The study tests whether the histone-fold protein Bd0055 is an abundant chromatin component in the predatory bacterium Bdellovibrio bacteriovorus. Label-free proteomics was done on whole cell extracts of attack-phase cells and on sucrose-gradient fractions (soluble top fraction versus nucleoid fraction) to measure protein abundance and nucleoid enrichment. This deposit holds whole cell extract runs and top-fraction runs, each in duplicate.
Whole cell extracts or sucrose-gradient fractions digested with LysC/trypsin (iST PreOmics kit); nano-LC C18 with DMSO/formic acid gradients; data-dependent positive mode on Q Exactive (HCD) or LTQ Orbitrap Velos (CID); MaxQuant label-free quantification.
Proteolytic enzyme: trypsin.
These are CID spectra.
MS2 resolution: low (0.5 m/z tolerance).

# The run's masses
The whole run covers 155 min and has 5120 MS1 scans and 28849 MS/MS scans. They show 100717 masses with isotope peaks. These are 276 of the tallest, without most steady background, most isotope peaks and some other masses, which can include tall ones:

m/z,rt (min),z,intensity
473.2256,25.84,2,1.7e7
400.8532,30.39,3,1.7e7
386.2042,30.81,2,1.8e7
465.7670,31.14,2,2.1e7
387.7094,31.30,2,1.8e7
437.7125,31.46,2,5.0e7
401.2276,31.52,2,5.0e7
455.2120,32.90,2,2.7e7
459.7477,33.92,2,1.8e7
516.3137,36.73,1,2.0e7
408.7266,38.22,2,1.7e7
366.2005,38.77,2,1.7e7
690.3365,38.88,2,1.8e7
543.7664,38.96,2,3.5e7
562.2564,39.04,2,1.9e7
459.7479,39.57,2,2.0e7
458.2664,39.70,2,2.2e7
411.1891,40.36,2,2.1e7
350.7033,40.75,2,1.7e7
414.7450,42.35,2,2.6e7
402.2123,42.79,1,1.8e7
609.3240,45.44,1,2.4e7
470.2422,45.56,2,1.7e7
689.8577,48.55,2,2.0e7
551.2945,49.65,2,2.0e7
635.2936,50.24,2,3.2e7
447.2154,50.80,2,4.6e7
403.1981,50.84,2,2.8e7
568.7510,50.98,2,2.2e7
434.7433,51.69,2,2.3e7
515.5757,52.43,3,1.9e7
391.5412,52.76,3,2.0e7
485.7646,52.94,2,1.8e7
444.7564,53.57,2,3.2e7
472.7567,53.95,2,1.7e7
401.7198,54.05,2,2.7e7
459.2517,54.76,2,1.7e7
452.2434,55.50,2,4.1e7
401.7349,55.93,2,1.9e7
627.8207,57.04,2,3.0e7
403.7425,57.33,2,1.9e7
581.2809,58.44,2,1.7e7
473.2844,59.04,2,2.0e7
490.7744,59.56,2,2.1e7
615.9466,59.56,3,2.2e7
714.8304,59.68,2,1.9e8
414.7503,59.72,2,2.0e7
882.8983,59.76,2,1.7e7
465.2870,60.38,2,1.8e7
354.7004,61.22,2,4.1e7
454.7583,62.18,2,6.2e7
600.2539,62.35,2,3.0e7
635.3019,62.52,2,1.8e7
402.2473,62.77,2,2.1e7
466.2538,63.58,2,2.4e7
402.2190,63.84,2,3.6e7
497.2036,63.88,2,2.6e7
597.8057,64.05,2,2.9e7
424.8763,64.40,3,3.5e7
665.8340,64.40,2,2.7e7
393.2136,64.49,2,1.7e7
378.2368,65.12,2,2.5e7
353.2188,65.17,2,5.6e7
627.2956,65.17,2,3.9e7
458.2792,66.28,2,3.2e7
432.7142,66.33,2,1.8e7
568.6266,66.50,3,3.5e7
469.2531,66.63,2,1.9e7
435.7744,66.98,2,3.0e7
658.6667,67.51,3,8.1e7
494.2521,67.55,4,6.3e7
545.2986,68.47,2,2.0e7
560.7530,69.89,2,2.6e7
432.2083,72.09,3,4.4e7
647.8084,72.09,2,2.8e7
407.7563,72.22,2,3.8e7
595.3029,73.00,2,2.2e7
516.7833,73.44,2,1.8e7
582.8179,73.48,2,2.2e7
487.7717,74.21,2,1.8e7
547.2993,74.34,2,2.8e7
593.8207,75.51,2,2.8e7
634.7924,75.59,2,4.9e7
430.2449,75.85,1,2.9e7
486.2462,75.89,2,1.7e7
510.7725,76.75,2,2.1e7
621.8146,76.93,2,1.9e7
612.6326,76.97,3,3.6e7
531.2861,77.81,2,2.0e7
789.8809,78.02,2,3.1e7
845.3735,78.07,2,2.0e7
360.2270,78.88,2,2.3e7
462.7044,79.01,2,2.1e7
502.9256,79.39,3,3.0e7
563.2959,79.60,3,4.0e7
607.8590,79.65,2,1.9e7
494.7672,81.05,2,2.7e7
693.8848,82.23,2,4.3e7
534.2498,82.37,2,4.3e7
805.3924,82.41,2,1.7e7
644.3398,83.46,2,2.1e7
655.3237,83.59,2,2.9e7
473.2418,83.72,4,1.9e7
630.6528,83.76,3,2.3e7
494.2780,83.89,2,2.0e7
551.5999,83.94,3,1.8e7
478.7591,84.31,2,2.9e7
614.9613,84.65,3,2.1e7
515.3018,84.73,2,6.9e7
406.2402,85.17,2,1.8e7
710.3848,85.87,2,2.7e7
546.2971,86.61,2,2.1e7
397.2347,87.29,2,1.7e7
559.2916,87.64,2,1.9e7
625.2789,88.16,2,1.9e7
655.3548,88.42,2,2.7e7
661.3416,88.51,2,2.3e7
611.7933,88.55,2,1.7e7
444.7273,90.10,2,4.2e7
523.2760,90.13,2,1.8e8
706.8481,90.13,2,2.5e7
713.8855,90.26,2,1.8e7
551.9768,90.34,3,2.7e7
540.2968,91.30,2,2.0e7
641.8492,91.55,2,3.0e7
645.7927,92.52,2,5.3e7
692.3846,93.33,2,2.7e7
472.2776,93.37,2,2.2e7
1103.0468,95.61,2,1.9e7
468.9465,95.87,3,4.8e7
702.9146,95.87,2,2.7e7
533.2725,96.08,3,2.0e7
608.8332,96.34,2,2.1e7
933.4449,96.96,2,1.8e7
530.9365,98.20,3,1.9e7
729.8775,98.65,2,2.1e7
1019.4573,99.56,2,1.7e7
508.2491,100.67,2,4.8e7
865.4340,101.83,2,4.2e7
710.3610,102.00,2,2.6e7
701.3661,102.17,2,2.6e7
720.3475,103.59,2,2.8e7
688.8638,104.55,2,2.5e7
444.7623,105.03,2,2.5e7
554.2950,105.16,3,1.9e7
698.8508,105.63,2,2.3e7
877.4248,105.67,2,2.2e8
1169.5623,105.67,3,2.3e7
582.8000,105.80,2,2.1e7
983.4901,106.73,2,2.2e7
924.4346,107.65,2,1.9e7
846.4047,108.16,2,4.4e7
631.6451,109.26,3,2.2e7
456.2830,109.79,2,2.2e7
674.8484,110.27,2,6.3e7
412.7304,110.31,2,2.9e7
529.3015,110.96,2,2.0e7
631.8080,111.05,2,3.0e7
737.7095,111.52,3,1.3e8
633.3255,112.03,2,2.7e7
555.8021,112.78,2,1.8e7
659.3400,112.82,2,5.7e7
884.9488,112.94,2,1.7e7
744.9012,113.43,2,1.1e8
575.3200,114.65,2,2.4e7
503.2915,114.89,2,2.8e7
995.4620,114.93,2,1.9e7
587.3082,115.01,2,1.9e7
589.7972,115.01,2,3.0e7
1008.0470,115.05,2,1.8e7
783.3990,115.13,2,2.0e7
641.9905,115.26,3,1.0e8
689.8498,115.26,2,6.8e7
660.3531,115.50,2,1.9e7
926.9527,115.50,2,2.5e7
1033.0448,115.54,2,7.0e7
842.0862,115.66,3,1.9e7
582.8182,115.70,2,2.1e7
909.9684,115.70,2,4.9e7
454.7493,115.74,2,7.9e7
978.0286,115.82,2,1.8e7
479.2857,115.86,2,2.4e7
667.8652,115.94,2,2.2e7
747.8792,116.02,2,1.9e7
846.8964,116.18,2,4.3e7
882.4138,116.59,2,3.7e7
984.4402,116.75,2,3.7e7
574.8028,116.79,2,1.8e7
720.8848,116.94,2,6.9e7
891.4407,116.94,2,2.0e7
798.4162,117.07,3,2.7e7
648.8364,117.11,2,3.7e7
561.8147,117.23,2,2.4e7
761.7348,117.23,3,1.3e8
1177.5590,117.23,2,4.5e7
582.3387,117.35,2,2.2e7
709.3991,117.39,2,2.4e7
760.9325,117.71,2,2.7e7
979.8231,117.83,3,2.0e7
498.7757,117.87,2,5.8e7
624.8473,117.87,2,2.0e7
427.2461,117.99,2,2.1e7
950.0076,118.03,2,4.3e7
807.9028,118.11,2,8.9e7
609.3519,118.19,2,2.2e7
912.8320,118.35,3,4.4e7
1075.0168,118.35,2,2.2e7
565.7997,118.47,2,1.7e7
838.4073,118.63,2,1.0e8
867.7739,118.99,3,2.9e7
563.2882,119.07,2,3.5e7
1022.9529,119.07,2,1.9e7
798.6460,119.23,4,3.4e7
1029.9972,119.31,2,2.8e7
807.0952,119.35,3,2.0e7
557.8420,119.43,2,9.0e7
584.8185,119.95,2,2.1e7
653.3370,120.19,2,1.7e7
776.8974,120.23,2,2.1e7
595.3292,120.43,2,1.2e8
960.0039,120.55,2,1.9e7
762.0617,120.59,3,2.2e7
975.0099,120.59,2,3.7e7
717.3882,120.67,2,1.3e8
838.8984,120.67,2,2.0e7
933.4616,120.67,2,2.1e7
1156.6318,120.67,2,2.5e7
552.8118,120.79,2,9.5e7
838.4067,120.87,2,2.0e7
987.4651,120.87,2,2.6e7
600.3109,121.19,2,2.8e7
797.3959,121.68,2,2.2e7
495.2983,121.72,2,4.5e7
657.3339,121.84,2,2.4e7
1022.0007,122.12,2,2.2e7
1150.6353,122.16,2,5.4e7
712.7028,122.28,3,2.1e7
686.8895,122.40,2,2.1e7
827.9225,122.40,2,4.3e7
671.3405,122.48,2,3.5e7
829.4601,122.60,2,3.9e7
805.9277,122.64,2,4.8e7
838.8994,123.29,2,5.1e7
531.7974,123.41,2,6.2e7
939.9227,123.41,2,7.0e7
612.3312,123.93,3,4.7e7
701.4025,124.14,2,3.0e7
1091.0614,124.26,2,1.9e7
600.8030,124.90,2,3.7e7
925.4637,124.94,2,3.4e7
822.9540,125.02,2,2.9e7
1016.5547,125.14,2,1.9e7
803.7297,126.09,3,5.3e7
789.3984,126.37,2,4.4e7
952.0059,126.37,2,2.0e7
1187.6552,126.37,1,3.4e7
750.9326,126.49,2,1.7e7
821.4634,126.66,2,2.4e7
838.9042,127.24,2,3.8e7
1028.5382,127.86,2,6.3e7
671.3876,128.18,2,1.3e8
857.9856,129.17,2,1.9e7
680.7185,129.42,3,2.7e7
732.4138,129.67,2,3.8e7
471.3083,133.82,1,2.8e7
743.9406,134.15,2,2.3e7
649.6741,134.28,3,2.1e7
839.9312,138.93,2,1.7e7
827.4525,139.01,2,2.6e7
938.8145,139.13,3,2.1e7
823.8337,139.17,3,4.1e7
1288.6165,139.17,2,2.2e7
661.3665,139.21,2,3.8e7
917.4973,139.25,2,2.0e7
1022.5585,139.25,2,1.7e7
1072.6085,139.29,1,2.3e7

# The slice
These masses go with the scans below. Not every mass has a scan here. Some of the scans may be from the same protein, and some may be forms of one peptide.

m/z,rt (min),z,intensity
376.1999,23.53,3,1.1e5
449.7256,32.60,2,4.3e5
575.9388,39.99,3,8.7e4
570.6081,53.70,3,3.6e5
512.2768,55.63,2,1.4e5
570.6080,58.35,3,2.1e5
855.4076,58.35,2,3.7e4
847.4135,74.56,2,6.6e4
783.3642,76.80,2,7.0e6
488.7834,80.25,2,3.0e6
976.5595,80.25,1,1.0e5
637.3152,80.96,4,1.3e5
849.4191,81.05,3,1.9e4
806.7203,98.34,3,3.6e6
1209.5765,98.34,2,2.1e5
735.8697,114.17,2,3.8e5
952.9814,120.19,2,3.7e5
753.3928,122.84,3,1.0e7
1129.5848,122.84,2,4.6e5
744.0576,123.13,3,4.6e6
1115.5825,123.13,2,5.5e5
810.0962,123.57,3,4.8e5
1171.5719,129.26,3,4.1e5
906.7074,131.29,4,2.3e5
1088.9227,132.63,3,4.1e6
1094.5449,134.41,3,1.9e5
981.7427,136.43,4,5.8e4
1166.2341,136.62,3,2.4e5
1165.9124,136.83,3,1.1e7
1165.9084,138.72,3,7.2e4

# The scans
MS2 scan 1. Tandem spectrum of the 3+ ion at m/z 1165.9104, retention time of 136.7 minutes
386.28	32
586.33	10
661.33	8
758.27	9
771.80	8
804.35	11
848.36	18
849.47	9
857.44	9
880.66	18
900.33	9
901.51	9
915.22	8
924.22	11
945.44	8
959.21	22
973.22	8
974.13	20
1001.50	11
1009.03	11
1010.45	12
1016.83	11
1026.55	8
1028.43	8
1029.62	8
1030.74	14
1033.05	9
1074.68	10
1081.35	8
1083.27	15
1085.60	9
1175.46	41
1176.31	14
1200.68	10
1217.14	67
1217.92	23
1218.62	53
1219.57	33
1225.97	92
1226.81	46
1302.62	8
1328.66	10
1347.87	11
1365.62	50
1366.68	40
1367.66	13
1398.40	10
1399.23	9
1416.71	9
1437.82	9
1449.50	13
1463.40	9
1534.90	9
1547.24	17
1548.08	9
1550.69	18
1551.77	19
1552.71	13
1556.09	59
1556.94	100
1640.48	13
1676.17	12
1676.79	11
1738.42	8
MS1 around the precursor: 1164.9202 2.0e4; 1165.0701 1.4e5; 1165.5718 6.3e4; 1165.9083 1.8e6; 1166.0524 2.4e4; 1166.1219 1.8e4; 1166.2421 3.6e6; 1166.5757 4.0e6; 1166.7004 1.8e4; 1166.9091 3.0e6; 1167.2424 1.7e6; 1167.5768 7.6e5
Peak labels:
y4 386.28
y6 586.33
y8 848.36
y12 1218.62
y13 1365.62
y15 1550.69
b7 804.35
b8 901.51
b13++ 758.27
b15++ 880.66
b16++ 924.22
b18++ 1030.74
b21++ 1175.46
b22++ 1225.97
b25++ 1398.40
b28++ 1556.09
y10-H2O 1028.43
b16-H2O++ 915.22
y8 isotope 849.47
y12 isotope 1219.57
y13 isotope 1366.68
y15 isotope 1551.77
Suggested sequence: VDPELHIPENIEEMLSVNAFATPTFDAEPAAK, probability 99%
Protein: FliG protein (fliG, Q6MPH8)

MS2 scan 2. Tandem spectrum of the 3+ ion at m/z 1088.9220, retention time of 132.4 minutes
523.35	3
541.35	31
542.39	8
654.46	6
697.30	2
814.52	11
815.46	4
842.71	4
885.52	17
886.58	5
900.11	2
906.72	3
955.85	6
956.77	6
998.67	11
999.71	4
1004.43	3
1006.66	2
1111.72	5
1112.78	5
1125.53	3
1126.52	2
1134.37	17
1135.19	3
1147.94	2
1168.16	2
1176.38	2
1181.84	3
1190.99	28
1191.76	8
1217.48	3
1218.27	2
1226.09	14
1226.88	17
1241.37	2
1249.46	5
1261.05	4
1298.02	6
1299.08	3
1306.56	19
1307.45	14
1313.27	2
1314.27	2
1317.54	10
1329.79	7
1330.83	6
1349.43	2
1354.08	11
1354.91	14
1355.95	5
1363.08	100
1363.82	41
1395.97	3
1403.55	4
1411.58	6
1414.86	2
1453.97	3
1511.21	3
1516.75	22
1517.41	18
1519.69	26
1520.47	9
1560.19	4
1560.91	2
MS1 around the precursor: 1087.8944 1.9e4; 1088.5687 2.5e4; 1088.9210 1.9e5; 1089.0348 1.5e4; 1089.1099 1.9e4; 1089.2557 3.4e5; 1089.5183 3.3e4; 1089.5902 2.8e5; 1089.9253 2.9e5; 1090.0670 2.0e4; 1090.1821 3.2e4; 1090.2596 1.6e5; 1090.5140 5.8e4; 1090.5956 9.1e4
Peak labels:
y5 541.35
y6 654.46
y7 814.52
y8 885.52
y9 998.67
y10 1111.72
y13 1453.97
y25++ 1363.82
y28++ 1519.69
b13 1329.79
b17++ 906.72
b21++ 1134.37
b22++ 1190.99
b23++ 1226.09
b24++ 1306.56
b25++ 1363.08
b28++ 1516.75
y5-H2O 523.35
y12 or y25-H2O++ 1354.91
y5 isotope 542.39
y7 isotope 815.46
y8 isotope 886.58
y9 isotope 999.71
b13 isotope 1330.83
Suggested sequence: VQPLTLANALHGNPQEQVDQLLAC[Carbamidomethyl]LPPISK, probability 99%
Protein: FliG protein (fliG, Q6MPH8)

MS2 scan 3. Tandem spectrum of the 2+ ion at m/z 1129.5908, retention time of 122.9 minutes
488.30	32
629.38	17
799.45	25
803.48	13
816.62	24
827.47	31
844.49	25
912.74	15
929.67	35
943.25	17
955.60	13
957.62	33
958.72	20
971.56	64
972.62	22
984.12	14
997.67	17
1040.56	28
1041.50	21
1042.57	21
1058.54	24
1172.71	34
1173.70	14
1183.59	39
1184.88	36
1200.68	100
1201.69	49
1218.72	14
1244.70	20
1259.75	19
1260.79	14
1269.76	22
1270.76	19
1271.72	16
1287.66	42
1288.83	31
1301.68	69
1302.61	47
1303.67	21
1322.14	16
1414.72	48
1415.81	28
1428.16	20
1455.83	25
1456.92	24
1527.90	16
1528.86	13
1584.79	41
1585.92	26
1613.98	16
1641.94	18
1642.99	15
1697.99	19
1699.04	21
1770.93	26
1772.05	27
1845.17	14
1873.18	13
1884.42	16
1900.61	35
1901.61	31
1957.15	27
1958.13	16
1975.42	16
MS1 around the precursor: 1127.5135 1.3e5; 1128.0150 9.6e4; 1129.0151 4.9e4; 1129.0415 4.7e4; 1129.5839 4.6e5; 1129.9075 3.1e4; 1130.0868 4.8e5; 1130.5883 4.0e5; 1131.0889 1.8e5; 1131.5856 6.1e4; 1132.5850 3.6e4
Peak labels:
y4 488.30
y6 803.48
y8 971.56
y9 1058.54
y11 1244.70
y12 1301.68
y13 1414.72
y14 1527.90
y15 1584.79
y16 1697.99
b7 844.49
b8 957.62
b11 1200.68
b12 1287.66
b14 1455.83
b15 1641.94
b16 1770.93
y9-H2O 1040.56
b7-NH3 827.47
b9-NH3 997.67
b12-H2O 1269.76
a12 1259.75
b19++ or y19-H2O++ 1042.57
b8 isotope 958.72
y8 isotope 972.62
b11 isotope 1201.69
b12-H2O isotope 1270.76
b12 isotope 1288.83
y12 isotope 1302.61
y13 isotope 1415.81
b14 isotope 1456.92
y14 isotope 1528.86
y15 isotope 1585.92
b15 isotope 1642.99
y16 isotope 1699.04
b16 isotope 1772.05
Suggested sequence: REQFLGLIGGESPAWEEALR, probability 99%
Protein: FliG protein (fliG, Q6MPH8)

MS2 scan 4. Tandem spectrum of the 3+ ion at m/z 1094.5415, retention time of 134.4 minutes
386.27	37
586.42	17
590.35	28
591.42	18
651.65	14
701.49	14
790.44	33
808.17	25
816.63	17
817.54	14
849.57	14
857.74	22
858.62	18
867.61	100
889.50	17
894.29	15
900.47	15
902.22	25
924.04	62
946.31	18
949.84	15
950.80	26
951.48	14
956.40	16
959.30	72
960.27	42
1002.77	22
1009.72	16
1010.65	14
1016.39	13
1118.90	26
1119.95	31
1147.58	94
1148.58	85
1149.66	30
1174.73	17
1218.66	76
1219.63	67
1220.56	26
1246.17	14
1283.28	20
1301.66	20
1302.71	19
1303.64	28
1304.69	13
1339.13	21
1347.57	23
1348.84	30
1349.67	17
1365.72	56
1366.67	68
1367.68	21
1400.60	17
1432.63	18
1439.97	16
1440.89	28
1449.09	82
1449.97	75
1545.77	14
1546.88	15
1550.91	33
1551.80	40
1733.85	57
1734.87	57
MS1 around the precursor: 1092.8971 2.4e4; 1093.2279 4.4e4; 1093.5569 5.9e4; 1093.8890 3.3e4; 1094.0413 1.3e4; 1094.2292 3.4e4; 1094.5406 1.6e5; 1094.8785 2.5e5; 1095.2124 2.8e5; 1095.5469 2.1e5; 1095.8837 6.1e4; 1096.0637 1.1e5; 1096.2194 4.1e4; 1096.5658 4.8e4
Against scan 1, this peptide measures about 214.11 Da lighter. Recurring here: that scan's y4, y6, y12, y13 and y15. Moved by the same mass, divided by the ion's charge: that scan's b7 to 590.35 (b5 here), b13++ to 651.65 (b11++ here), b22++ to 1118.90 (b20++ here), b28++ to 1449.09 (b26++ here).
Peak labels:
y4 386.27
y6 586.42
y7 701.49
y11 1147.58
y12 1218.66
y13 1365.72
y15 1550.91
y21++ 1119.95
b5 590.35
b11 1301.66
b11++ 651.65
b12 1432.63
b13 1545.77
b17++ 959.30
b20++ 1118.90
b24++ 1348.84
b26++ 1449.09
b26-H2O++ 1439.97
y11 isotope 1148.58
y12 isotope 1219.63
b11 isotope 1302.71
b13 isotope 1546.88
Suggested sequence: PELHIPENIEEMLSVNAFATPTFDAEPAAK, probability 99%
Protein: FliG protein (fliG, Q6MPH8)

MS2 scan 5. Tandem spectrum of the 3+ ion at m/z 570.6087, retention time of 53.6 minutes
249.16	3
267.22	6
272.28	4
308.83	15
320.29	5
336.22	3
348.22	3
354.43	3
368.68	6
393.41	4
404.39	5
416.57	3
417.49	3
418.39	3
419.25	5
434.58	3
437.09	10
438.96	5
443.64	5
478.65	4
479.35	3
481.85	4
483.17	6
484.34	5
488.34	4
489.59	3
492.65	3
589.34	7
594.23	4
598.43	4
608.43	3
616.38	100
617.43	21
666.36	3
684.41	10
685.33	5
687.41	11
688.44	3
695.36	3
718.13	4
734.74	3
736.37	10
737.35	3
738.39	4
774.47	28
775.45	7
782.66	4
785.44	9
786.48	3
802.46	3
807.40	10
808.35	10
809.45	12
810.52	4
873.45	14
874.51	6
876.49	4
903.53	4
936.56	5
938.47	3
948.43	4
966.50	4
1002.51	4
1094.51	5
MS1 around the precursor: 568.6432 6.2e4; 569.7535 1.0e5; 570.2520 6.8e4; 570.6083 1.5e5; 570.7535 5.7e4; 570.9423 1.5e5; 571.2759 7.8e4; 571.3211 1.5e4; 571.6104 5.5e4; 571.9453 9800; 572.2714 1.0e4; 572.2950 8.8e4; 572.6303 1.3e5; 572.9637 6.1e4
Peak labels:
y6 616.38
y6++ 308.83
y7 687.41
y8 774.47
y9 903.53
y13++ 684.41
b5 589.34
b6 736.37
b7 807.40
b8 936.56
b10 1094.51
y6 isotope 617.43
y7 isotope 688.44
b6 isotope 737.35
y8 isotope 775.45
Suggested sequence: KITDMM[Oxidation]AESAPTAAEK, probability 75%; KITDM[Oxidation]MAESAPTAAEK, probability 25%
These differ only in where the modification sits.
Protein: FliG protein (fliG, Q6MPH8)

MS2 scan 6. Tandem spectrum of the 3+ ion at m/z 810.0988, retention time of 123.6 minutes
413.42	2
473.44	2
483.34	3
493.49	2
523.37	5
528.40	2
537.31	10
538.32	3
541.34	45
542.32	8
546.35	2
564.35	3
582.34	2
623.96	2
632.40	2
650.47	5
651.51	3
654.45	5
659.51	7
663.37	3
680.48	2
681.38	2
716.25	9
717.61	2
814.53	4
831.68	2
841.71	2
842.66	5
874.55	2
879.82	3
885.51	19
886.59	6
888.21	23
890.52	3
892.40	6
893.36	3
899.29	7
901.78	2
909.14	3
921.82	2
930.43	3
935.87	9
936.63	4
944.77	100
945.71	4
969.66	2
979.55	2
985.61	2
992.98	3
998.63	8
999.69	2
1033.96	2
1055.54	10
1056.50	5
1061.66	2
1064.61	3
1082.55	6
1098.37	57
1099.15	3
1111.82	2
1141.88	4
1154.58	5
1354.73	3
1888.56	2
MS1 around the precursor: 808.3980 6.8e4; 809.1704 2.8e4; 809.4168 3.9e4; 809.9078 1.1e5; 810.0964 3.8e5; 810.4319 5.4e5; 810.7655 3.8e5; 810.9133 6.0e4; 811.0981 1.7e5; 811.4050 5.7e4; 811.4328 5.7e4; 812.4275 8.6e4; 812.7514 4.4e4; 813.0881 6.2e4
Relative to scan 2, the neutral mass is about 836.47 Da lighter. The peaks in common include scan 2's y5, y6, y7, y8, y9 and y10. Moved by the same mass, divided by the ion's charge: that scan's b21++ to 716.25 (b13++ here), b24++ to 888.21 (b16++ here), b25++ to 944.77 (b17++ here), b28++ to 1098.37 (b20++ here).
Peak labels:
y5 541.34
y6 654.45
y7 814.53
y8 885.51
y9 998.63
y10 1111.82
y12 1354.73
b12++ 659.51
b13++ 716.25
b16++ 888.21
b17++ 944.77
b18++ 992.98
b20++ 1098.37
b21++ 1141.88
y5-H2O 523.37
b12-H2O++ 650.47
b17-H2O++ or b17-NH3++ 935.87
y5 isotope 542.32
y8 isotope 886.59
y9 isotope 999.69
Suggested sequence: ALHGNPQEQVDQLLAC[Carbamidomethyl]LPPISK, probability 99%
Protein: FliG protein (fliG, Q6MPH8)

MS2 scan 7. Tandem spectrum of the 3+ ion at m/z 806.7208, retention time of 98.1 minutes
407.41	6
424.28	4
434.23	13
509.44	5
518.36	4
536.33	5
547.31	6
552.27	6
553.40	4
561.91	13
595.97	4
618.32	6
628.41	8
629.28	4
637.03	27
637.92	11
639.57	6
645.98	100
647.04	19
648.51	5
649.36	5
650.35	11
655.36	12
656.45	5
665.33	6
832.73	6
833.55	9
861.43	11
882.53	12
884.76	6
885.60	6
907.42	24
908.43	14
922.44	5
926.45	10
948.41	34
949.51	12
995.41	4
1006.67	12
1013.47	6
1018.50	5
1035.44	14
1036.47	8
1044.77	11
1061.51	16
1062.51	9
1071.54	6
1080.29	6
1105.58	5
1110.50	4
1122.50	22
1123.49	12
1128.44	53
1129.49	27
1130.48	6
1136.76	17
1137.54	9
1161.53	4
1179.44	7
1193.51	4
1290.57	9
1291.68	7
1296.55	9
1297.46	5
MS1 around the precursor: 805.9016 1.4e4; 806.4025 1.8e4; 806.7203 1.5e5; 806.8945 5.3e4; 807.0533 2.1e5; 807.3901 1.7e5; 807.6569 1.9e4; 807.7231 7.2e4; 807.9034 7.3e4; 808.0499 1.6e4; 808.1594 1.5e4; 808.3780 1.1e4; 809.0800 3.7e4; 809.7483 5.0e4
Peak labels:
y4 536.33
y5 650.35
y7 907.42
y8 1035.44
y9 1122.50
y9++ 561.91
y10 1193.51
y11 1290.57
y11++ 645.98
y16++ 882.53
y19++ 1044.77
b6 655.36
b9 926.45
b10 1013.47
b11 1128.44
b13 1296.55
b19++ 1006.67
b21++ 1136.76
y8-NH3 1018.50
y9-NH3 1105.58
y11-H2O++ 637.03
b10-H2O 995.41
b11-H2O 1110.50
b6 isotope 656.45
y8 isotope 1036.47
y9 isotope 1123.49
b11 isotope 1129.49
y11 isotope 1291.68
b13 isotope 1297.46
Suggested sequence: DSKPNIVGDSDPASQQENEFLK, probability 99%
Protein: FliG protein (fliG, Q6MPH8)

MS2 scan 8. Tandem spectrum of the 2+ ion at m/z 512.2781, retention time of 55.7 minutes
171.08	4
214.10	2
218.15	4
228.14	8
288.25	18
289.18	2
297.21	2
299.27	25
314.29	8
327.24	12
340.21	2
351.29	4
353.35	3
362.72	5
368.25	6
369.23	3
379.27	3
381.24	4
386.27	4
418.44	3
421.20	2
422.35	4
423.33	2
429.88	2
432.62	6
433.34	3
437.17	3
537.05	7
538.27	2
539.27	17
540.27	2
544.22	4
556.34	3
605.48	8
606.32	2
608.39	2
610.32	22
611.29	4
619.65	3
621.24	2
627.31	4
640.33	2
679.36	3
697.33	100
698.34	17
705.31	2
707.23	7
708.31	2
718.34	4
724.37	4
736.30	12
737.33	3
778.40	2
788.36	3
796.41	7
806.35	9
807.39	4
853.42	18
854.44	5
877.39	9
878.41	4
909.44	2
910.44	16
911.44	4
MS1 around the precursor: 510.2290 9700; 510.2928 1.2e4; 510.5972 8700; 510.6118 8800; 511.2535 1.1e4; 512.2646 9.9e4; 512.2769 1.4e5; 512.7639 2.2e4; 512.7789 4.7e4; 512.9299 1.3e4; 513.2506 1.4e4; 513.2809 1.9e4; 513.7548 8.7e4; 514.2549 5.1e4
Peak labels:
y2 218.15
y3 381.24
y5 539.27
y6 610.32
y7 697.33
y8 796.41
y9 853.42
y10 910.44
b2 171.08
b3 228.14
b4 327.24
b7 556.34
b9 806.35
b10 877.39
y7-H2O 679.36
b9-H2O 788.36
a4 299.27
a5 386.27
y5 isotope 540.27
y6 isotope 611.29
y7 isotope 698.34
b9 isotope 807.39
y9 isotope 854.44
b10 isotope 878.41
y10 isotope 911.44
Suggested sequence: LGGVSAASYAK, probability 99%
Protein: Cell wall surface anchor family protein (Bd2734, Q6MJN8)

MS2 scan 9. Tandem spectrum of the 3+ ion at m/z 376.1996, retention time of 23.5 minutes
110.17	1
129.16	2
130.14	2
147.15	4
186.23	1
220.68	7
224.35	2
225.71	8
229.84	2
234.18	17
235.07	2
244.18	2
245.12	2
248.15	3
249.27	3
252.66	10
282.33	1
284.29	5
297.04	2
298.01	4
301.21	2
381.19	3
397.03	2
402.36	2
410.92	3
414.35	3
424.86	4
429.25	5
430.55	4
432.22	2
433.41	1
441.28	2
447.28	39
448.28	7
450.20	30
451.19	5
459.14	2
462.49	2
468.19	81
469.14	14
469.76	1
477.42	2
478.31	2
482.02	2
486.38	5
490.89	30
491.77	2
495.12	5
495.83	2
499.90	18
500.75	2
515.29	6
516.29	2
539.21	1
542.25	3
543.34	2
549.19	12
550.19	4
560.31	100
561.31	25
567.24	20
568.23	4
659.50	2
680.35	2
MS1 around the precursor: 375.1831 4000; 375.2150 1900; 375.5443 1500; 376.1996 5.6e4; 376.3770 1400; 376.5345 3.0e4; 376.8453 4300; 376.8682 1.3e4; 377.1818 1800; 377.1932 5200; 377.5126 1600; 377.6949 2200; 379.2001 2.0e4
Peak labels:
y1 147.15
y3 447.28
y4 560.31
b3 381.19
b4 468.19
b5 567.24
b5++ 284.29
b6 680.35
b8++ 490.89
y1-NH3 130.14
y3-H2O 429.25
b4-H2O 450.20
b4-H2O++ 225.71
b5-H2O 549.19
y3 isotope 448.28
b4 isotope 469.14
y4 isotope 561.31
b5 isotope 568.23
Suggested sequence: HENSVLK[Carbamidomethyl]DK, probability 75%; something unlisted, probability 25%
Protein: FliG protein (fliG, Q6MPH8), if the peptide is right

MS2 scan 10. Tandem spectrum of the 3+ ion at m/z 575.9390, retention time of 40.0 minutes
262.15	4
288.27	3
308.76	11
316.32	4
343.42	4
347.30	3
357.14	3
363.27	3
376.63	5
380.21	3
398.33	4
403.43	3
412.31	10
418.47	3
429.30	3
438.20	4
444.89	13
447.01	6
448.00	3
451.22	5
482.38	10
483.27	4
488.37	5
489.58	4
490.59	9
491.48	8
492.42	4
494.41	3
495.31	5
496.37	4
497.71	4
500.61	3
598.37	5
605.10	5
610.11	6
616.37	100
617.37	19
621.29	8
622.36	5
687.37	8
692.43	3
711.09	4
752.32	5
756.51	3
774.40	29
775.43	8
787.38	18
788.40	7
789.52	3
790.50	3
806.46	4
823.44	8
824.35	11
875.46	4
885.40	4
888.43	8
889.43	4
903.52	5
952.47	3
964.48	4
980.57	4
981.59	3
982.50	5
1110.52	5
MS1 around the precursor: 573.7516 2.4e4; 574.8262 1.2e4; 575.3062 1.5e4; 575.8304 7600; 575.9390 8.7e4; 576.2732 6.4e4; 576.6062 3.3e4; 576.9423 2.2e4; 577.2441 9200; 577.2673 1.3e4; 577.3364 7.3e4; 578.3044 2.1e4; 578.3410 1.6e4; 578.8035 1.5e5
Peak labels:
y3 347.30
y6 616.37
y6++ 308.76
y7 687.37
y8 774.40
y9 903.52
y13++ 692.43
b6 752.32
b7 823.44
b7++ 412.31
b8 952.47
b10 1110.52
y6-H2O 598.37
y6 isotope 617.37
y8 isotope 775.43
Suggested sequence: KITDM[Oxidation]M[Oxidation]AESAPTAAEK, probability 99%
Protein: FliG protein (fliG, Q6MPH8)

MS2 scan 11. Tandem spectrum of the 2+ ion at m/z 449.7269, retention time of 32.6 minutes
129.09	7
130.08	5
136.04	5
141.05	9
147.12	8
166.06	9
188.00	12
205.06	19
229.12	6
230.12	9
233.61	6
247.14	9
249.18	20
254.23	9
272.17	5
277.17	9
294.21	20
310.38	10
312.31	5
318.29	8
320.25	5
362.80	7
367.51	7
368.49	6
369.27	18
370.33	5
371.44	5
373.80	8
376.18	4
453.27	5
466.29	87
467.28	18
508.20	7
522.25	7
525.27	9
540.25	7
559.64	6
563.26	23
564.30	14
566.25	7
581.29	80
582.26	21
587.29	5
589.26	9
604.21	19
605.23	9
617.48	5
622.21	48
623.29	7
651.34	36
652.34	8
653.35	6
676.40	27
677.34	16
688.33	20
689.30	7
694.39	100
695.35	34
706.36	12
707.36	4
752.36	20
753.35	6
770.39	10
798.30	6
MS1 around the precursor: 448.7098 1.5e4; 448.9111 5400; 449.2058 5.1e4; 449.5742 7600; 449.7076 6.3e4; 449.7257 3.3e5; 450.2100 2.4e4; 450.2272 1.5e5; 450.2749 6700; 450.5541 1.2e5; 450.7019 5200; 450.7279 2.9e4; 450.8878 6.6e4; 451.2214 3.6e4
Peak labels:
y1 147.12
y3 466.29
y4 581.29
y5 694.39
b2 205.06
b3 318.29
b5 589.26
b6 752.36
y1-H2O 129.09
y4-H2O 563.26
y5-H2O 676.40
Imm-Y 136.04
y3 isotope 467.28
y4 isotope 582.26
y5 isotope 695.35
b6 isotope 753.35
Suggested sequence: GM[Oxidation]LDRYK, probability 99%
Protein: FliG protein (fliG, Q6MPH8)

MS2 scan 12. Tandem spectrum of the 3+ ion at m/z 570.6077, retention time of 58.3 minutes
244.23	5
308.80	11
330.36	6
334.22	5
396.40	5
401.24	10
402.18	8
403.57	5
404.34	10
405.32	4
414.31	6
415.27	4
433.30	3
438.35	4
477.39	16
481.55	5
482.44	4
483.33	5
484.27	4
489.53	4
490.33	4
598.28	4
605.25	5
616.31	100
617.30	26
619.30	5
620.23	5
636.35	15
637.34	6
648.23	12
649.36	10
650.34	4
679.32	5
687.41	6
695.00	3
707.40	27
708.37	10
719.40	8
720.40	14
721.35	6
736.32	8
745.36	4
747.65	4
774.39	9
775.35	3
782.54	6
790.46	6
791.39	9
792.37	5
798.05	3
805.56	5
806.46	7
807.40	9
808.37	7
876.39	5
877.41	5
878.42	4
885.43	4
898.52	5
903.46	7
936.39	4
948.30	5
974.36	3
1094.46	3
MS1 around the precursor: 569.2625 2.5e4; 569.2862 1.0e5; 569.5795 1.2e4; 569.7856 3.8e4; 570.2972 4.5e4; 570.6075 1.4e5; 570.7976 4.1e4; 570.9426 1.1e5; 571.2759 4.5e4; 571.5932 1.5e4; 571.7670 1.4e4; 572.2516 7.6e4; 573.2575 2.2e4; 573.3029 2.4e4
Against scan 10, the neutral mass is about 15.99 Da lighter. Shared peaks include that scan's y6, y6++, y7, y8 and y9. Shifted by that mass, divided by the ion's charge: scan 10's b6 to 736.32, b7 to 807.40, b7++ to 404.34, b8 to 936.39, b10 to 1094.46.
Peak labels:
y6 616.31
y6++ 308.80
y7 687.41
y8 774.39
y9 903.46
y15++ 791.39
b5 605.25
b6 736.32
b7 807.40
b7++ 404.34
b8 936.39
b10 1094.46
y4-NH3 401.24
y6-H2O 598.28
y9-H2O 885.43
y6 isotope 617.30
y8 isotope 775.35
Suggested sequence: KITDM[Oxidation]MAESAPTAAEK, probability 85%; KITDMM[Oxidation]AESAPTAAEK, probability 10%
These differ only in where the modification sits.
Protein: FliG protein (fliG, Q6MPH8)

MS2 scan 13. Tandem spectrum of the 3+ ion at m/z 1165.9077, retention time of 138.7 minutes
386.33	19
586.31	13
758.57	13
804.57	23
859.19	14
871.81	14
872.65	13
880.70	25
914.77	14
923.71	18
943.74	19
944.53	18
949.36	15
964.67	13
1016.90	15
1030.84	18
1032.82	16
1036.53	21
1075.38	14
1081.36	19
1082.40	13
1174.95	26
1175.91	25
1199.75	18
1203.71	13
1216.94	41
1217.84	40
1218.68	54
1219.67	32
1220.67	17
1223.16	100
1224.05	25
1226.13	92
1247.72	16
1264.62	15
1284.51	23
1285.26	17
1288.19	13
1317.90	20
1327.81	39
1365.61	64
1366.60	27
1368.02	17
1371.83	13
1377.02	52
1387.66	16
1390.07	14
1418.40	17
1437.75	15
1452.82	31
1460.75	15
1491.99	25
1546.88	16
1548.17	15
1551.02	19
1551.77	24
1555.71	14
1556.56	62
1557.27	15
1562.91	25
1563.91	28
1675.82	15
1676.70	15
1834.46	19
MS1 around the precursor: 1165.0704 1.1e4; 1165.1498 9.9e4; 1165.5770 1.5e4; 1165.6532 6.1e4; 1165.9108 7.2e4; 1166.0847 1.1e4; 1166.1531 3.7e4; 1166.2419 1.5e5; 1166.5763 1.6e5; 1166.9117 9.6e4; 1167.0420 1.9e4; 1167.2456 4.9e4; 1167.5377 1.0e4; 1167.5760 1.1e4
Same precursor as scan 1, but 2 min later. Shared peaks include that scan's b15++, b18++, b28++, y4, y6, y12, y13 and y15.
Peak labels:
y4 386.33
y6 586.31
y9 949.36
y12 1218.68
y13 1365.61
y15 1551.02
b7 804.57
b13++ 758.57
b15++ 880.70
b18++ 1030.84
b21++ 1174.95
b28++ 1555.71
b17-H2O++ 964.67
b22-H2O++ 1216.94
b28-H2O++ 1546.88
y12 isotope 1219.67
y13 isotope 1366.60
Suggested sequence: VDPELHIPENIEEMLSVNAFATPTFDAEPAAK, probability 90%
Protein: FliG protein (fliG, Q6MPH8)

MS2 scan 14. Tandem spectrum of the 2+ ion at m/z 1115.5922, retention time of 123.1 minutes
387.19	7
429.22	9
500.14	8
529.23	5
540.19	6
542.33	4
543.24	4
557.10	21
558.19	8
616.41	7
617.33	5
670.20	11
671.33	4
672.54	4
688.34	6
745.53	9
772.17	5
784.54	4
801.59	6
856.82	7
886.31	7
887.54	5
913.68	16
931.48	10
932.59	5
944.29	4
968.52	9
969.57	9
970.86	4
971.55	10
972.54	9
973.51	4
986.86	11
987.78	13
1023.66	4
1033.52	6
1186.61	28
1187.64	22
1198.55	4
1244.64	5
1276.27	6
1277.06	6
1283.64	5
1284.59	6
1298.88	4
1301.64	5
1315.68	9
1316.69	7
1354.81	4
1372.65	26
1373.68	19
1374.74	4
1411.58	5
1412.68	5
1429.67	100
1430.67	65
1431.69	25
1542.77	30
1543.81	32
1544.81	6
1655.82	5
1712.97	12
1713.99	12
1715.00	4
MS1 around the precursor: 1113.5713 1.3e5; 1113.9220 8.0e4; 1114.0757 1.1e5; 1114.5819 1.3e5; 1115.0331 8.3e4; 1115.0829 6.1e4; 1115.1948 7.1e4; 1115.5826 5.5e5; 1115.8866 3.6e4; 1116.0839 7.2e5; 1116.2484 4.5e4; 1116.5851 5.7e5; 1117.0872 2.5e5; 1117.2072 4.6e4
Peak labels:
y5 616.41
y6 745.53
y7 931.48
y10 1186.61
y11 1315.68
y12 1372.65
y13 1429.67
y14 1542.77
y15 1655.82
y16 1712.97
y17++ 913.68
b6 688.34
y12-H2O 1354.81
y13-NH3 1412.68
b3-H2O 387.19
b4-H2O 500.14
b6-H2O 670.20
b7-NH3 784.54
y7 isotope 932.59
y10 isotope 1187.64
y11 isotope 1316.69
y12 isotope 1373.68
y13 isotope 1430.67
y14 isotope 1543.81
y16 isotope 1713.99
Suggested sequence: EQFLGLIGGESPAWEEALRK, probability 90%
Protein: FliG protein (fliG, Q6MPH8)

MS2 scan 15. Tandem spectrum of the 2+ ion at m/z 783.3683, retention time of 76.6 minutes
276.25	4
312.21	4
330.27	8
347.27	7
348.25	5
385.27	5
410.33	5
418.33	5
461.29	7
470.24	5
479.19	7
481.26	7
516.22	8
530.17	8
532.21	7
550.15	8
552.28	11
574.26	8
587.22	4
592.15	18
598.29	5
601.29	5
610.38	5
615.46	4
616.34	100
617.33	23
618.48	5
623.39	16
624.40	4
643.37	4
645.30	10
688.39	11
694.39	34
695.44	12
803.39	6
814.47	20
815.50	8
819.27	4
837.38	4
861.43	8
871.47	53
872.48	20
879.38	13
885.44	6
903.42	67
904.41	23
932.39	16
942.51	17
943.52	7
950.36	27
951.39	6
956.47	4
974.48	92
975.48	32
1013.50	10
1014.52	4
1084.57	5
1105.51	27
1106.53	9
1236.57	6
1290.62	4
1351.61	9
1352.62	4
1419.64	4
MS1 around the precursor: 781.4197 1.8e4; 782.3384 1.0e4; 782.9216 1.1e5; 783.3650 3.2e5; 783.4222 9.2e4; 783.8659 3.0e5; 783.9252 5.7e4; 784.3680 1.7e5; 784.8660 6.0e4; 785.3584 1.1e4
Relative to scan 12, this peptide measures about 144.08 Da lighter. Shared peaks include that scan's y6 and y9. Moved by the same mass: scan 12's b5 to 461.29 (b4 here), b6 to 592.15 (b5 here), b10 to 950.36 (b9 here).
Peak labels:
y2 276.25
y3 347.27
y4 418.33
y6 616.34
y9 903.42
y10 974.48
y11 1105.51
y12 1236.57
y13 1351.61
b3 330.27
b4 461.29
b5 592.15
b8 879.38
b9 950.36
b13 1290.62
b14 1419.64
y6-H2O 598.29
y9-H2O 885.44
y10-H2O 956.47
b3-H2O 312.21
b5-H2O 574.26
b6-H2O 645.30
b8-H2O 861.43
b9-H2O 932.39
y6 isotope 617.33
y9 isotope 904.41
b9 isotope 951.39
y10 isotope 975.48
y11 isotope 1106.53
y13 isotope 1352.62
Suggested sequence: ITDMMAESAPTAAEK, probability 99%
Protein: FliG protein (fliG, Q6MPH8)

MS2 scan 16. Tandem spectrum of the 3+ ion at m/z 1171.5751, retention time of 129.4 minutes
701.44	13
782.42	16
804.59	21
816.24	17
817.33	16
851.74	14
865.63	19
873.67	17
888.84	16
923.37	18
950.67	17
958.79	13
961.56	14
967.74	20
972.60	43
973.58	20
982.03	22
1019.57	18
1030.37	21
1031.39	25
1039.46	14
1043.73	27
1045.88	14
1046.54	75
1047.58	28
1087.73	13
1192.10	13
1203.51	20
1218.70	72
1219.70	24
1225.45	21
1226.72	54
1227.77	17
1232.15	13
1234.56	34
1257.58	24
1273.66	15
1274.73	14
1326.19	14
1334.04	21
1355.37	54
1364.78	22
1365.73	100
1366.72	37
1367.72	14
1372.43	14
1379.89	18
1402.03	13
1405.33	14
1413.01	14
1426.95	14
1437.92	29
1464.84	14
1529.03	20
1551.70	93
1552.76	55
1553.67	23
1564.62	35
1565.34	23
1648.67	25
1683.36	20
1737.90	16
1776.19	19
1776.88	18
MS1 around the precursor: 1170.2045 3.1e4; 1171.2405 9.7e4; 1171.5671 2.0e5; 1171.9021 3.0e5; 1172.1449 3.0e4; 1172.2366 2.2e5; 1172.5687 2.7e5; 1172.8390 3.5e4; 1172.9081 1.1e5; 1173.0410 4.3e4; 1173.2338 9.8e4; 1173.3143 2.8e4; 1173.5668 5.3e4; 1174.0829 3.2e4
Against scan 1, the neutral mass is about 16.99 Da heavier. The peaks in common include that scan's b7, y12 and y13. Moved by the same mass, divided by the ion's charge: that scan's b18++ to 1039.46, b22++ to 1234.56, b28++ to 1564.62.
Peak labels:
y7 701.44
y10 1046.54
y12 1218.70
y13 1365.73
y15 1551.70
y17 1737.90
y25++ 1355.37
b7 804.59
b11 1257.58
b18++ 1039.46
b22++ 1234.56
b28++ 1564.62
b30++ 1648.67
b17-H2O++ 972.60
b23-H2O++ 1273.66
y10 isotope 1047.58
y12 isotope 1219.70
y13 isotope 1366.72
y15 isotope 1552.76
Suggested sequence: VDPELHIPENIEEM[Oxidation]LSVN[Deamidated]AFATPTFDAEPAAK, probability 55%; VDPELHIPENIEEM[Oxidation]LSVNAFATPTFDAEPAAK via the M+1 peak, probability 15%; VDPELHIPEN[Deamidated]IEEM[Oxidation]LSVNAFATPTFDAEPAAK, probability 5%; something unlisted, probability 25%
Protein: FliG protein (fliG, Q6MPH8), if the peptide is right

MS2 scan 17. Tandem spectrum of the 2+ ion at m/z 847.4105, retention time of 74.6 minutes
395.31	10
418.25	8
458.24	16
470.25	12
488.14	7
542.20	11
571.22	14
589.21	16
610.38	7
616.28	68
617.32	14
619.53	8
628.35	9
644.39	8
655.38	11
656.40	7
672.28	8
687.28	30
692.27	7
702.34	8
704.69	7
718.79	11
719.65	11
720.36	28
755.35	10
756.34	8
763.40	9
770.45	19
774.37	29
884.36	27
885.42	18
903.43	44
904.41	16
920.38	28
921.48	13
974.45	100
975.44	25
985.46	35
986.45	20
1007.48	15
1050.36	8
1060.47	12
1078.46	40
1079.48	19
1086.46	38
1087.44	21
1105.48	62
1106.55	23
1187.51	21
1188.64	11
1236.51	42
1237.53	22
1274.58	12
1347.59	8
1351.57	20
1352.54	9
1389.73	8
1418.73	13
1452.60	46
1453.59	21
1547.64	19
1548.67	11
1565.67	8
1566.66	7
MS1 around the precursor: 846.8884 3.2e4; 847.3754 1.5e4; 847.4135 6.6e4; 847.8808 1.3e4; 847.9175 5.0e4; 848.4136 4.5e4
Compared with scan 12, the neutral mass is about 15.99 Da lighter. The peaks in common include scan 12's y6, y7, y8 and y9. Shifted by that mass: that scan's b5 to 589.21, b6 to 720.36, b8 to 920.38, b10 to 1078.46.
Peak labels:
y4 418.25
y6 616.28
y7 687.28
y8 774.37
y9 903.43
y10 974.45
y10++ 488.14
y11 1105.48
y12 1236.51
y13 1351.57
y14 1452.60
y15 1565.67
b4 458.24
b5 589.21
b6 720.36
b8 920.38
b9 1007.48
b10 1078.46
b13 1347.59
b14 1418.73
b15 1547.64
b5-H2O 571.22
b6-H2O 702.34
b10-H2O 1060.47
a6 692.27
a7 763.40
a10 1050.36
y6 isotope 617.32
y9 isotope 904.41
b8 isotope 921.48
y10 isotope 975.44
b10 isotope 1079.48
y11 isotope 1106.55
y12 isotope 1237.53
y13 isotope 1352.54
y14 isotope 1453.59
y15 isotope 1566.66
Suggested sequence: KITDMMAESAPTAAEK, probability 99%
Protein: FliG protein (fliG, Q6MPH8)

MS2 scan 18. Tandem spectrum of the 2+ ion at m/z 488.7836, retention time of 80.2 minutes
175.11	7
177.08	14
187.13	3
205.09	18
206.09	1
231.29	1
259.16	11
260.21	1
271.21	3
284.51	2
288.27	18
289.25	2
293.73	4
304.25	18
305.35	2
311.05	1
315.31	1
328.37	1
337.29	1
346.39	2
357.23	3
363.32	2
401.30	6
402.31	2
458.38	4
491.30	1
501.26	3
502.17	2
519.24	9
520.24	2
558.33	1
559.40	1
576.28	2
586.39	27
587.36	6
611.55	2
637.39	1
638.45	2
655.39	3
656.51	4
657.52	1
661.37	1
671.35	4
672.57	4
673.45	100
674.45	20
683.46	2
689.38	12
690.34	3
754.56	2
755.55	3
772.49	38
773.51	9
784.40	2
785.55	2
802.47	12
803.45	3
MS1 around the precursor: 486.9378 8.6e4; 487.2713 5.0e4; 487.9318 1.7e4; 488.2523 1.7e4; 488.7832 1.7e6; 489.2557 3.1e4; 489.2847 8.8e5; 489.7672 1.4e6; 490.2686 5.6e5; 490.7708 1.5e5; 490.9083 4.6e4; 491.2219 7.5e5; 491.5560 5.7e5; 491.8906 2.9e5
Peak labels:
y1 175.11
y2 288.27
y3 401.30
y4 458.38
y5 586.39
y5++ 293.73
y6 673.45
y7 772.49
b2 205.09
b3 304.25
b5 519.24
b6 576.28
b7 689.38
b8 802.47
y2-NH3 271.21
y6-H2O 655.39
y7-H2O 754.56
y7-NH3 755.55
b2-H2O 187.13
b5-H2O 501.26
b7-H2O 671.35
a2 177.08
b5 isotope 520.24
y5 isotope 587.36
y6 isotope 674.45
b7 isotope 690.34
y7 isotope 773.51
b8 isotope 803.45
Suggested sequence: GFVSQGIIR, probability 99%
Protein: FliG protein (fliG, Q6MPH8)

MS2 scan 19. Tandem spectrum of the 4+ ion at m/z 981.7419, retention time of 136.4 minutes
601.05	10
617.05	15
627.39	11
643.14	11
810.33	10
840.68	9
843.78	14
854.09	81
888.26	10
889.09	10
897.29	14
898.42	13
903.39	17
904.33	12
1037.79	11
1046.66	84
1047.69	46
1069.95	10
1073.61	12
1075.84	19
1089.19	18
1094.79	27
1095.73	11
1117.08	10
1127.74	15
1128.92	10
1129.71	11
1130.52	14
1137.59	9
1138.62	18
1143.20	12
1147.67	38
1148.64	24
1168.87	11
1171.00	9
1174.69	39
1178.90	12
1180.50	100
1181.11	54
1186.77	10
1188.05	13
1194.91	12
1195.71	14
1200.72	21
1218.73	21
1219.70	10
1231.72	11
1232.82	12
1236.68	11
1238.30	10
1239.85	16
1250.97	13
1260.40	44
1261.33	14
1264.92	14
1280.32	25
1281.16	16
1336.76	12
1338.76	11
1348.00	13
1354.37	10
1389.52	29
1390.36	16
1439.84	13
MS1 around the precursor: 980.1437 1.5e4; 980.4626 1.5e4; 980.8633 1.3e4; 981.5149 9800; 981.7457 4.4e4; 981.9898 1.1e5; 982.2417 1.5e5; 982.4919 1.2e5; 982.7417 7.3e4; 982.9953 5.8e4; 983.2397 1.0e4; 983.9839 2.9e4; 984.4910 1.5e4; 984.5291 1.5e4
Peak labels:
y10 1046.66
y11 1147.67
y12 1218.73
b10 1232.82
b10++ 617.05
b14++ 843.78
b20++ 1188.05
b22++ 1280.32
b22+++ 854.09
b24++ 1389.52
b25++ 1439.84
b31+++ 1180.50
b34+++ 1260.40
y12-H2O 1200.72
b18++ or y30+++ 1094.79
y10 isotope 1047.69
y11 isotope 1148.64
y12 isotope 1219.70
Suggested sequence: LEK[Carboxymethyl]VDPELHIPENIEEMLSVNAFATPTFDAEPAAK, probability 30%; something unlisted, probability 70%
Protein: FliG protein (fliG, Q6MPH8), if the peptide is right

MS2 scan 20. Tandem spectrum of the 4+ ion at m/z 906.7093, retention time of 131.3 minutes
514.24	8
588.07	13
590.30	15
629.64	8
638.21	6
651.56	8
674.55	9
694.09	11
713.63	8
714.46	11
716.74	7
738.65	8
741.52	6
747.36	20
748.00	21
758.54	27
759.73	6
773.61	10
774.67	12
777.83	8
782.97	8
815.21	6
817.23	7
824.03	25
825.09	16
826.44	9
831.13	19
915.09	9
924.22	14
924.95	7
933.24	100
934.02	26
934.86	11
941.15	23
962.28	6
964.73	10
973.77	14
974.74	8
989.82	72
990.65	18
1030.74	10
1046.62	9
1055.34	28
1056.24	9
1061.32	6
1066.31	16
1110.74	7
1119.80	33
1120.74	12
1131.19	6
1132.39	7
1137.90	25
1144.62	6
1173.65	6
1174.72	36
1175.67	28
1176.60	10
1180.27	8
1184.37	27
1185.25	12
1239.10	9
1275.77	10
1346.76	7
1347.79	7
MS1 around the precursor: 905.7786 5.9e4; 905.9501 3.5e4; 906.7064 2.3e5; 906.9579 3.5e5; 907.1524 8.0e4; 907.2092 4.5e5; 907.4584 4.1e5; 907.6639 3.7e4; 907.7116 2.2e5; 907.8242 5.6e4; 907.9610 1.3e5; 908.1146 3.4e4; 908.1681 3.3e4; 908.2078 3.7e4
Compared with scan 1, this peptide measures about 128.10 Da heavier. Shared peaks include that scan's b13++ and b18++. Shifted by that mass: scan 1's y4 to 514.24 (y5 here), y6 to 714.46 (y7 here), y12 to 1346.76 (y13 here).
Peak labels:
y5 514.24
y7 714.46
y11 1174.72
y12 1275.77
y13 1346.76
y15++ 782.97
y18++ 933.24
y19++ 989.82
y20++ 1055.34
y21++ 1119.80
y22++ 1184.37
b10 1144.62
b12++ 694.09
b13++ 758.54
b14++ 824.03
b17++ 973.77
b18++ 1030.74
b19++ 1066.31
y21-H2O++ 1110.74
b16-H2O++ 915.09
b16++ or y18-H2O++ 924.22
y11 isotope 1175.67
y13 isotope 1347.79
Suggested sequence: VDPELHIPENIEEMLSVNAFATPTFDAEPAAKK, probability 99%
Protein: FliG protein (fliG, Q6MPH8)

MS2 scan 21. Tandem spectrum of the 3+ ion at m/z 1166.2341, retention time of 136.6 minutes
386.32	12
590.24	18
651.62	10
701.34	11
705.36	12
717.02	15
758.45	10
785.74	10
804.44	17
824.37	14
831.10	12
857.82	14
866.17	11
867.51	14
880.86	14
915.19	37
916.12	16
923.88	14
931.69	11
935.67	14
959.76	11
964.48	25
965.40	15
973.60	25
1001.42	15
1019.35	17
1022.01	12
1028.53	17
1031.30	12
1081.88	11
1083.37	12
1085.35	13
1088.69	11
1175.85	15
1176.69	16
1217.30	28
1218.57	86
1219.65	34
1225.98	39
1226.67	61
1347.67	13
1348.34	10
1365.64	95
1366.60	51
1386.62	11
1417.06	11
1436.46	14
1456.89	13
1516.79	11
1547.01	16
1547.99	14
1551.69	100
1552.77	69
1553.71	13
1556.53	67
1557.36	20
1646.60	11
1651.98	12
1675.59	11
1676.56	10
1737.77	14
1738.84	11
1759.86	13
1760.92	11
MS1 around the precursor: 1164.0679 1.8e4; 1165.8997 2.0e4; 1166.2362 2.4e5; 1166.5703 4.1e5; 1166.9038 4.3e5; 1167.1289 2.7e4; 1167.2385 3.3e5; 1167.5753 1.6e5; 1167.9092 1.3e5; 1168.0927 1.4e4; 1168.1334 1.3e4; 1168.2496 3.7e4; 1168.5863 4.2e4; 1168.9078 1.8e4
Relative to scan 1, the neutral mass is about 0.97 Da heavier. Recurring here: scan 1's b13++, b16++, b21++, b22++, b28++, y4, y12 and y13.
Peak labels:
y4 386.32
y7 701.34
y12 1218.57
y13 1365.64
y14 1436.46
y15 1551.69
y17 1737.77
b7 804.44
b12 1386.62
b13++ 758.45
b14 1646.60
b15 1759.86
b16++ 923.88
b17++ 973.60
b18++ 1031.30
b21++ 1175.85
b22++ 1225.98
b28++ 1556.53
y10-H2O 1028.53
b16-H2O++ 915.19
b17-H2O++ 964.48
b18-H2O++ 1022.01
b22-H2O++ 1217.30
y12 isotope 1219.65
y13 isotope 1366.60
y15 isotope 1552.77
y17 isotope 1738.84
b15 isotope 1760.92
Suggested sequence: VDPELHIPENIEEMLSVN[Deamidated]AFATPTFDAEPAAK, probability 95%
Protein: FliG protein (fliG, Q6MPH8)

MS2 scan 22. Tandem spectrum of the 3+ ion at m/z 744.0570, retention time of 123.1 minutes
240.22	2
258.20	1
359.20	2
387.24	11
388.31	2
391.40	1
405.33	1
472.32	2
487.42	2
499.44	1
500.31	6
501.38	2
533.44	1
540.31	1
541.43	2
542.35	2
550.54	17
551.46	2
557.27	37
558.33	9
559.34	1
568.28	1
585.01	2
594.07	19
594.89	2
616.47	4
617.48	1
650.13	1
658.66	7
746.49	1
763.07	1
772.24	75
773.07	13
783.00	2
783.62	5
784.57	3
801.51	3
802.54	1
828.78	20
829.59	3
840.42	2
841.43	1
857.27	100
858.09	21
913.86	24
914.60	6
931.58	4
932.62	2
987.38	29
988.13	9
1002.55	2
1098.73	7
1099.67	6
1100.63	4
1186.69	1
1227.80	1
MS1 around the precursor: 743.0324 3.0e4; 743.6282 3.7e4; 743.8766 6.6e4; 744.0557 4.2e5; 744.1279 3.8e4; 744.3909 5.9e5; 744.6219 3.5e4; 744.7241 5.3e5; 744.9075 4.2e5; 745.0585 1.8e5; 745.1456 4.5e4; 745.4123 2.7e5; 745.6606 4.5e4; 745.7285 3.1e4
The same neutral mass as scan 14, in a different charge state and at about the same time. Shared peaks include scan 14's y5, y7, y10 and y17++.
Peak labels:
y4 487.42
y5 616.47
y7 931.58
y8 1002.55
y9++ 550.54
y10 1186.69
y10++ 594.07
y14++ 772.24
y15++ 828.78
y16++ 857.27
y17++ 913.86
y18++ 987.38
b7 801.51
y7-NH3 914.60
b3-H2O 387.24
b4-H2O 500.31
b7-H2O 783.62
b11-H2O++ or b5-H2O 557.27
y5 isotope 617.48
b7 isotope 802.54
y7 isotope 932.62
Suggested sequence: EQFLGLIGGESPAWEEALRK, probability 99%
Protein: FliG protein (fliG, Q6MPH8)

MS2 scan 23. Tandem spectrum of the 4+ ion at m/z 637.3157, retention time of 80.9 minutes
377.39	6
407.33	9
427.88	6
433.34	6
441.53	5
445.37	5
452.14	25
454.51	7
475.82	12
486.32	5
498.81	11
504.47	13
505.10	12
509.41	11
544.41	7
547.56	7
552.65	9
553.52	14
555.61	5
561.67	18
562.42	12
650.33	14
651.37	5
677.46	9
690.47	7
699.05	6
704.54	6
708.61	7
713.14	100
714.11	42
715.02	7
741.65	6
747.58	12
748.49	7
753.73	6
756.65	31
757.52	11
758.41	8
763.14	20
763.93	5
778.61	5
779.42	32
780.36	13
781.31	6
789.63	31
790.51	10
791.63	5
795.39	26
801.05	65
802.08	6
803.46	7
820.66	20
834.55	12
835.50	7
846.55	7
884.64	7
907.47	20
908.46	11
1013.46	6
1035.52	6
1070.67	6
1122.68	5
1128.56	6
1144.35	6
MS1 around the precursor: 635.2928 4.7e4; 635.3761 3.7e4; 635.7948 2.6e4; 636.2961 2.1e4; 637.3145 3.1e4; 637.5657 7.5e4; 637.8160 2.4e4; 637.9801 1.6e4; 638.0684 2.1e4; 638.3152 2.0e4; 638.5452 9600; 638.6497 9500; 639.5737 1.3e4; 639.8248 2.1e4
Against scan 7, this peptide measures about 128.09 Da heavier. The peaks in common include that scan's y5, y7, y8 and y9. Shifted by that mass, divided by the ion's charge: that scan's b19++ to 1070.67 (b20++ here).
Peak labels:
y3 407.33
y5 650.33
y6 779.42
y7 907.47
y8 1035.52
y9 1122.68
b13++ 677.46
b13+++ 452.14
b14++ 713.14
b14+++ 475.82
b15++ 756.65
b16++ 820.66
b17++ 884.64
b20++ 1070.67
b22+++ 801.05
y5 isotope 651.37
y6 isotope 780.36
y7 isotope 908.46
Suggested sequence: KDSKPNIVGDSDPASQQENEFLK, probability 90%
Protein: FliG protein (fliG, Q6MPH8)

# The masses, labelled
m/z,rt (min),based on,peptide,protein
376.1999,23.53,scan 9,HENSVLK[Carbamidomethyl]DK (uncertain),"fliG, if the peptide is right"
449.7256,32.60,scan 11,GM[Oxidation]LDRYK,fliG
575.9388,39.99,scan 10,KITDM[Oxidation]M[Oxidation]AESAPTAAEK,fliG
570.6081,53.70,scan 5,KITDMM[Oxidation]AESAPTAAEK (site uncertain),fliG
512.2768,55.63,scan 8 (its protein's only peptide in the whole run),LGGVSAASYAK,Cell wall surface anchor family protein (Q6MJN8) (rests on one peptide)
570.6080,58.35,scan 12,KITDM[Oxidation]MAESAPTAAEK (site uncertain),fliG
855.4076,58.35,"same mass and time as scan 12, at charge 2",KITDM[Oxidation]MAESAPTAAEK (site uncertain),fliG
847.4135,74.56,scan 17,KITDMMAESAPTAAEK,fliG
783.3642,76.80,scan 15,ITDMMAESAPTAAEK,fliG
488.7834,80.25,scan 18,GFVSQGIIR,fliG
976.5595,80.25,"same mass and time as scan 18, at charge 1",GFVSQGIIR,fliG
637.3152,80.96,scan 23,KDSKPNIVGDSDPASQQENEFLK,fliG
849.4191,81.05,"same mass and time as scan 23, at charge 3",KDSKPNIVGDSDPASQQENEFLK,fliG
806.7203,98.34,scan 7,DSKPNIVGDSDPASQQENEFLK,fliG
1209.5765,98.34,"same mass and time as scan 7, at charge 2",DSKPNIVGDSDPASQQENEFLK,fliG
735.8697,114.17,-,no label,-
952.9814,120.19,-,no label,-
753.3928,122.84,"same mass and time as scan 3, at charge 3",REQFLGLIGGESPAWEEALR,fliG
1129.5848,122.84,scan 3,REQFLGLIGGESPAWEEALR,fliG
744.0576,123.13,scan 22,EQFLGLIGGESPAWEEALRK,fliG
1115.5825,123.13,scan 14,EQFLGLIGGESPAWEEALRK,fliG
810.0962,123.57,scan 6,ALHGNPQEQVDQLLAC[Carbamidomethyl]LPPISK,fliG
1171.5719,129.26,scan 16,VDPELHIPENIEEM[Oxidation]LSVN[Deamidated]AFATPTFDAEPAAK (uncertain),"fliG, if the peptide is right"
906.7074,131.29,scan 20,VDPELHIPENIEEMLSVNAFATPTFDAEPAAKK,fliG
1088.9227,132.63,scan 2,VQPLTLANALHGNPQEQVDQLLAC[Carbamidomethyl]LPPISK,fliG
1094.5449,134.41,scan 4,PELHIPENIEEMLSVNAFATPTFDAEPAAK,fliG
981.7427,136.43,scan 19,LEK[Carboxymethyl]VDPELHIPENIEEMLSVNAFATPTFDAEPAAK (only a guess),"fliG, if the peptide is right"
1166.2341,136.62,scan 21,VDPELHIPENIEEMLSVN[Deamidated]AFATPTFDAEPAAK,fliG
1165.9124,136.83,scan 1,VDPELHIPENIEEMLSVNAFATPTFDAEPAAK,fliG
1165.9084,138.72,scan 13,VDPELHIPENIEEMLSVNAFATPTFDAEPAAK,fliG

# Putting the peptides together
- Scans 1, 2, 3, 4, 5, 6, 7, 10, 11, 12, 13, 14, 15, 17, 18, 20, 21, 22 and 23: 13 peptides of FliG protein (fliG, Q6MPH8). These scans cover residues 67-73, 93-113, 136-165, 167-182, 195-203 and 207-261 of its 292 residues. Scans 9, 16 and 19 may belong here too.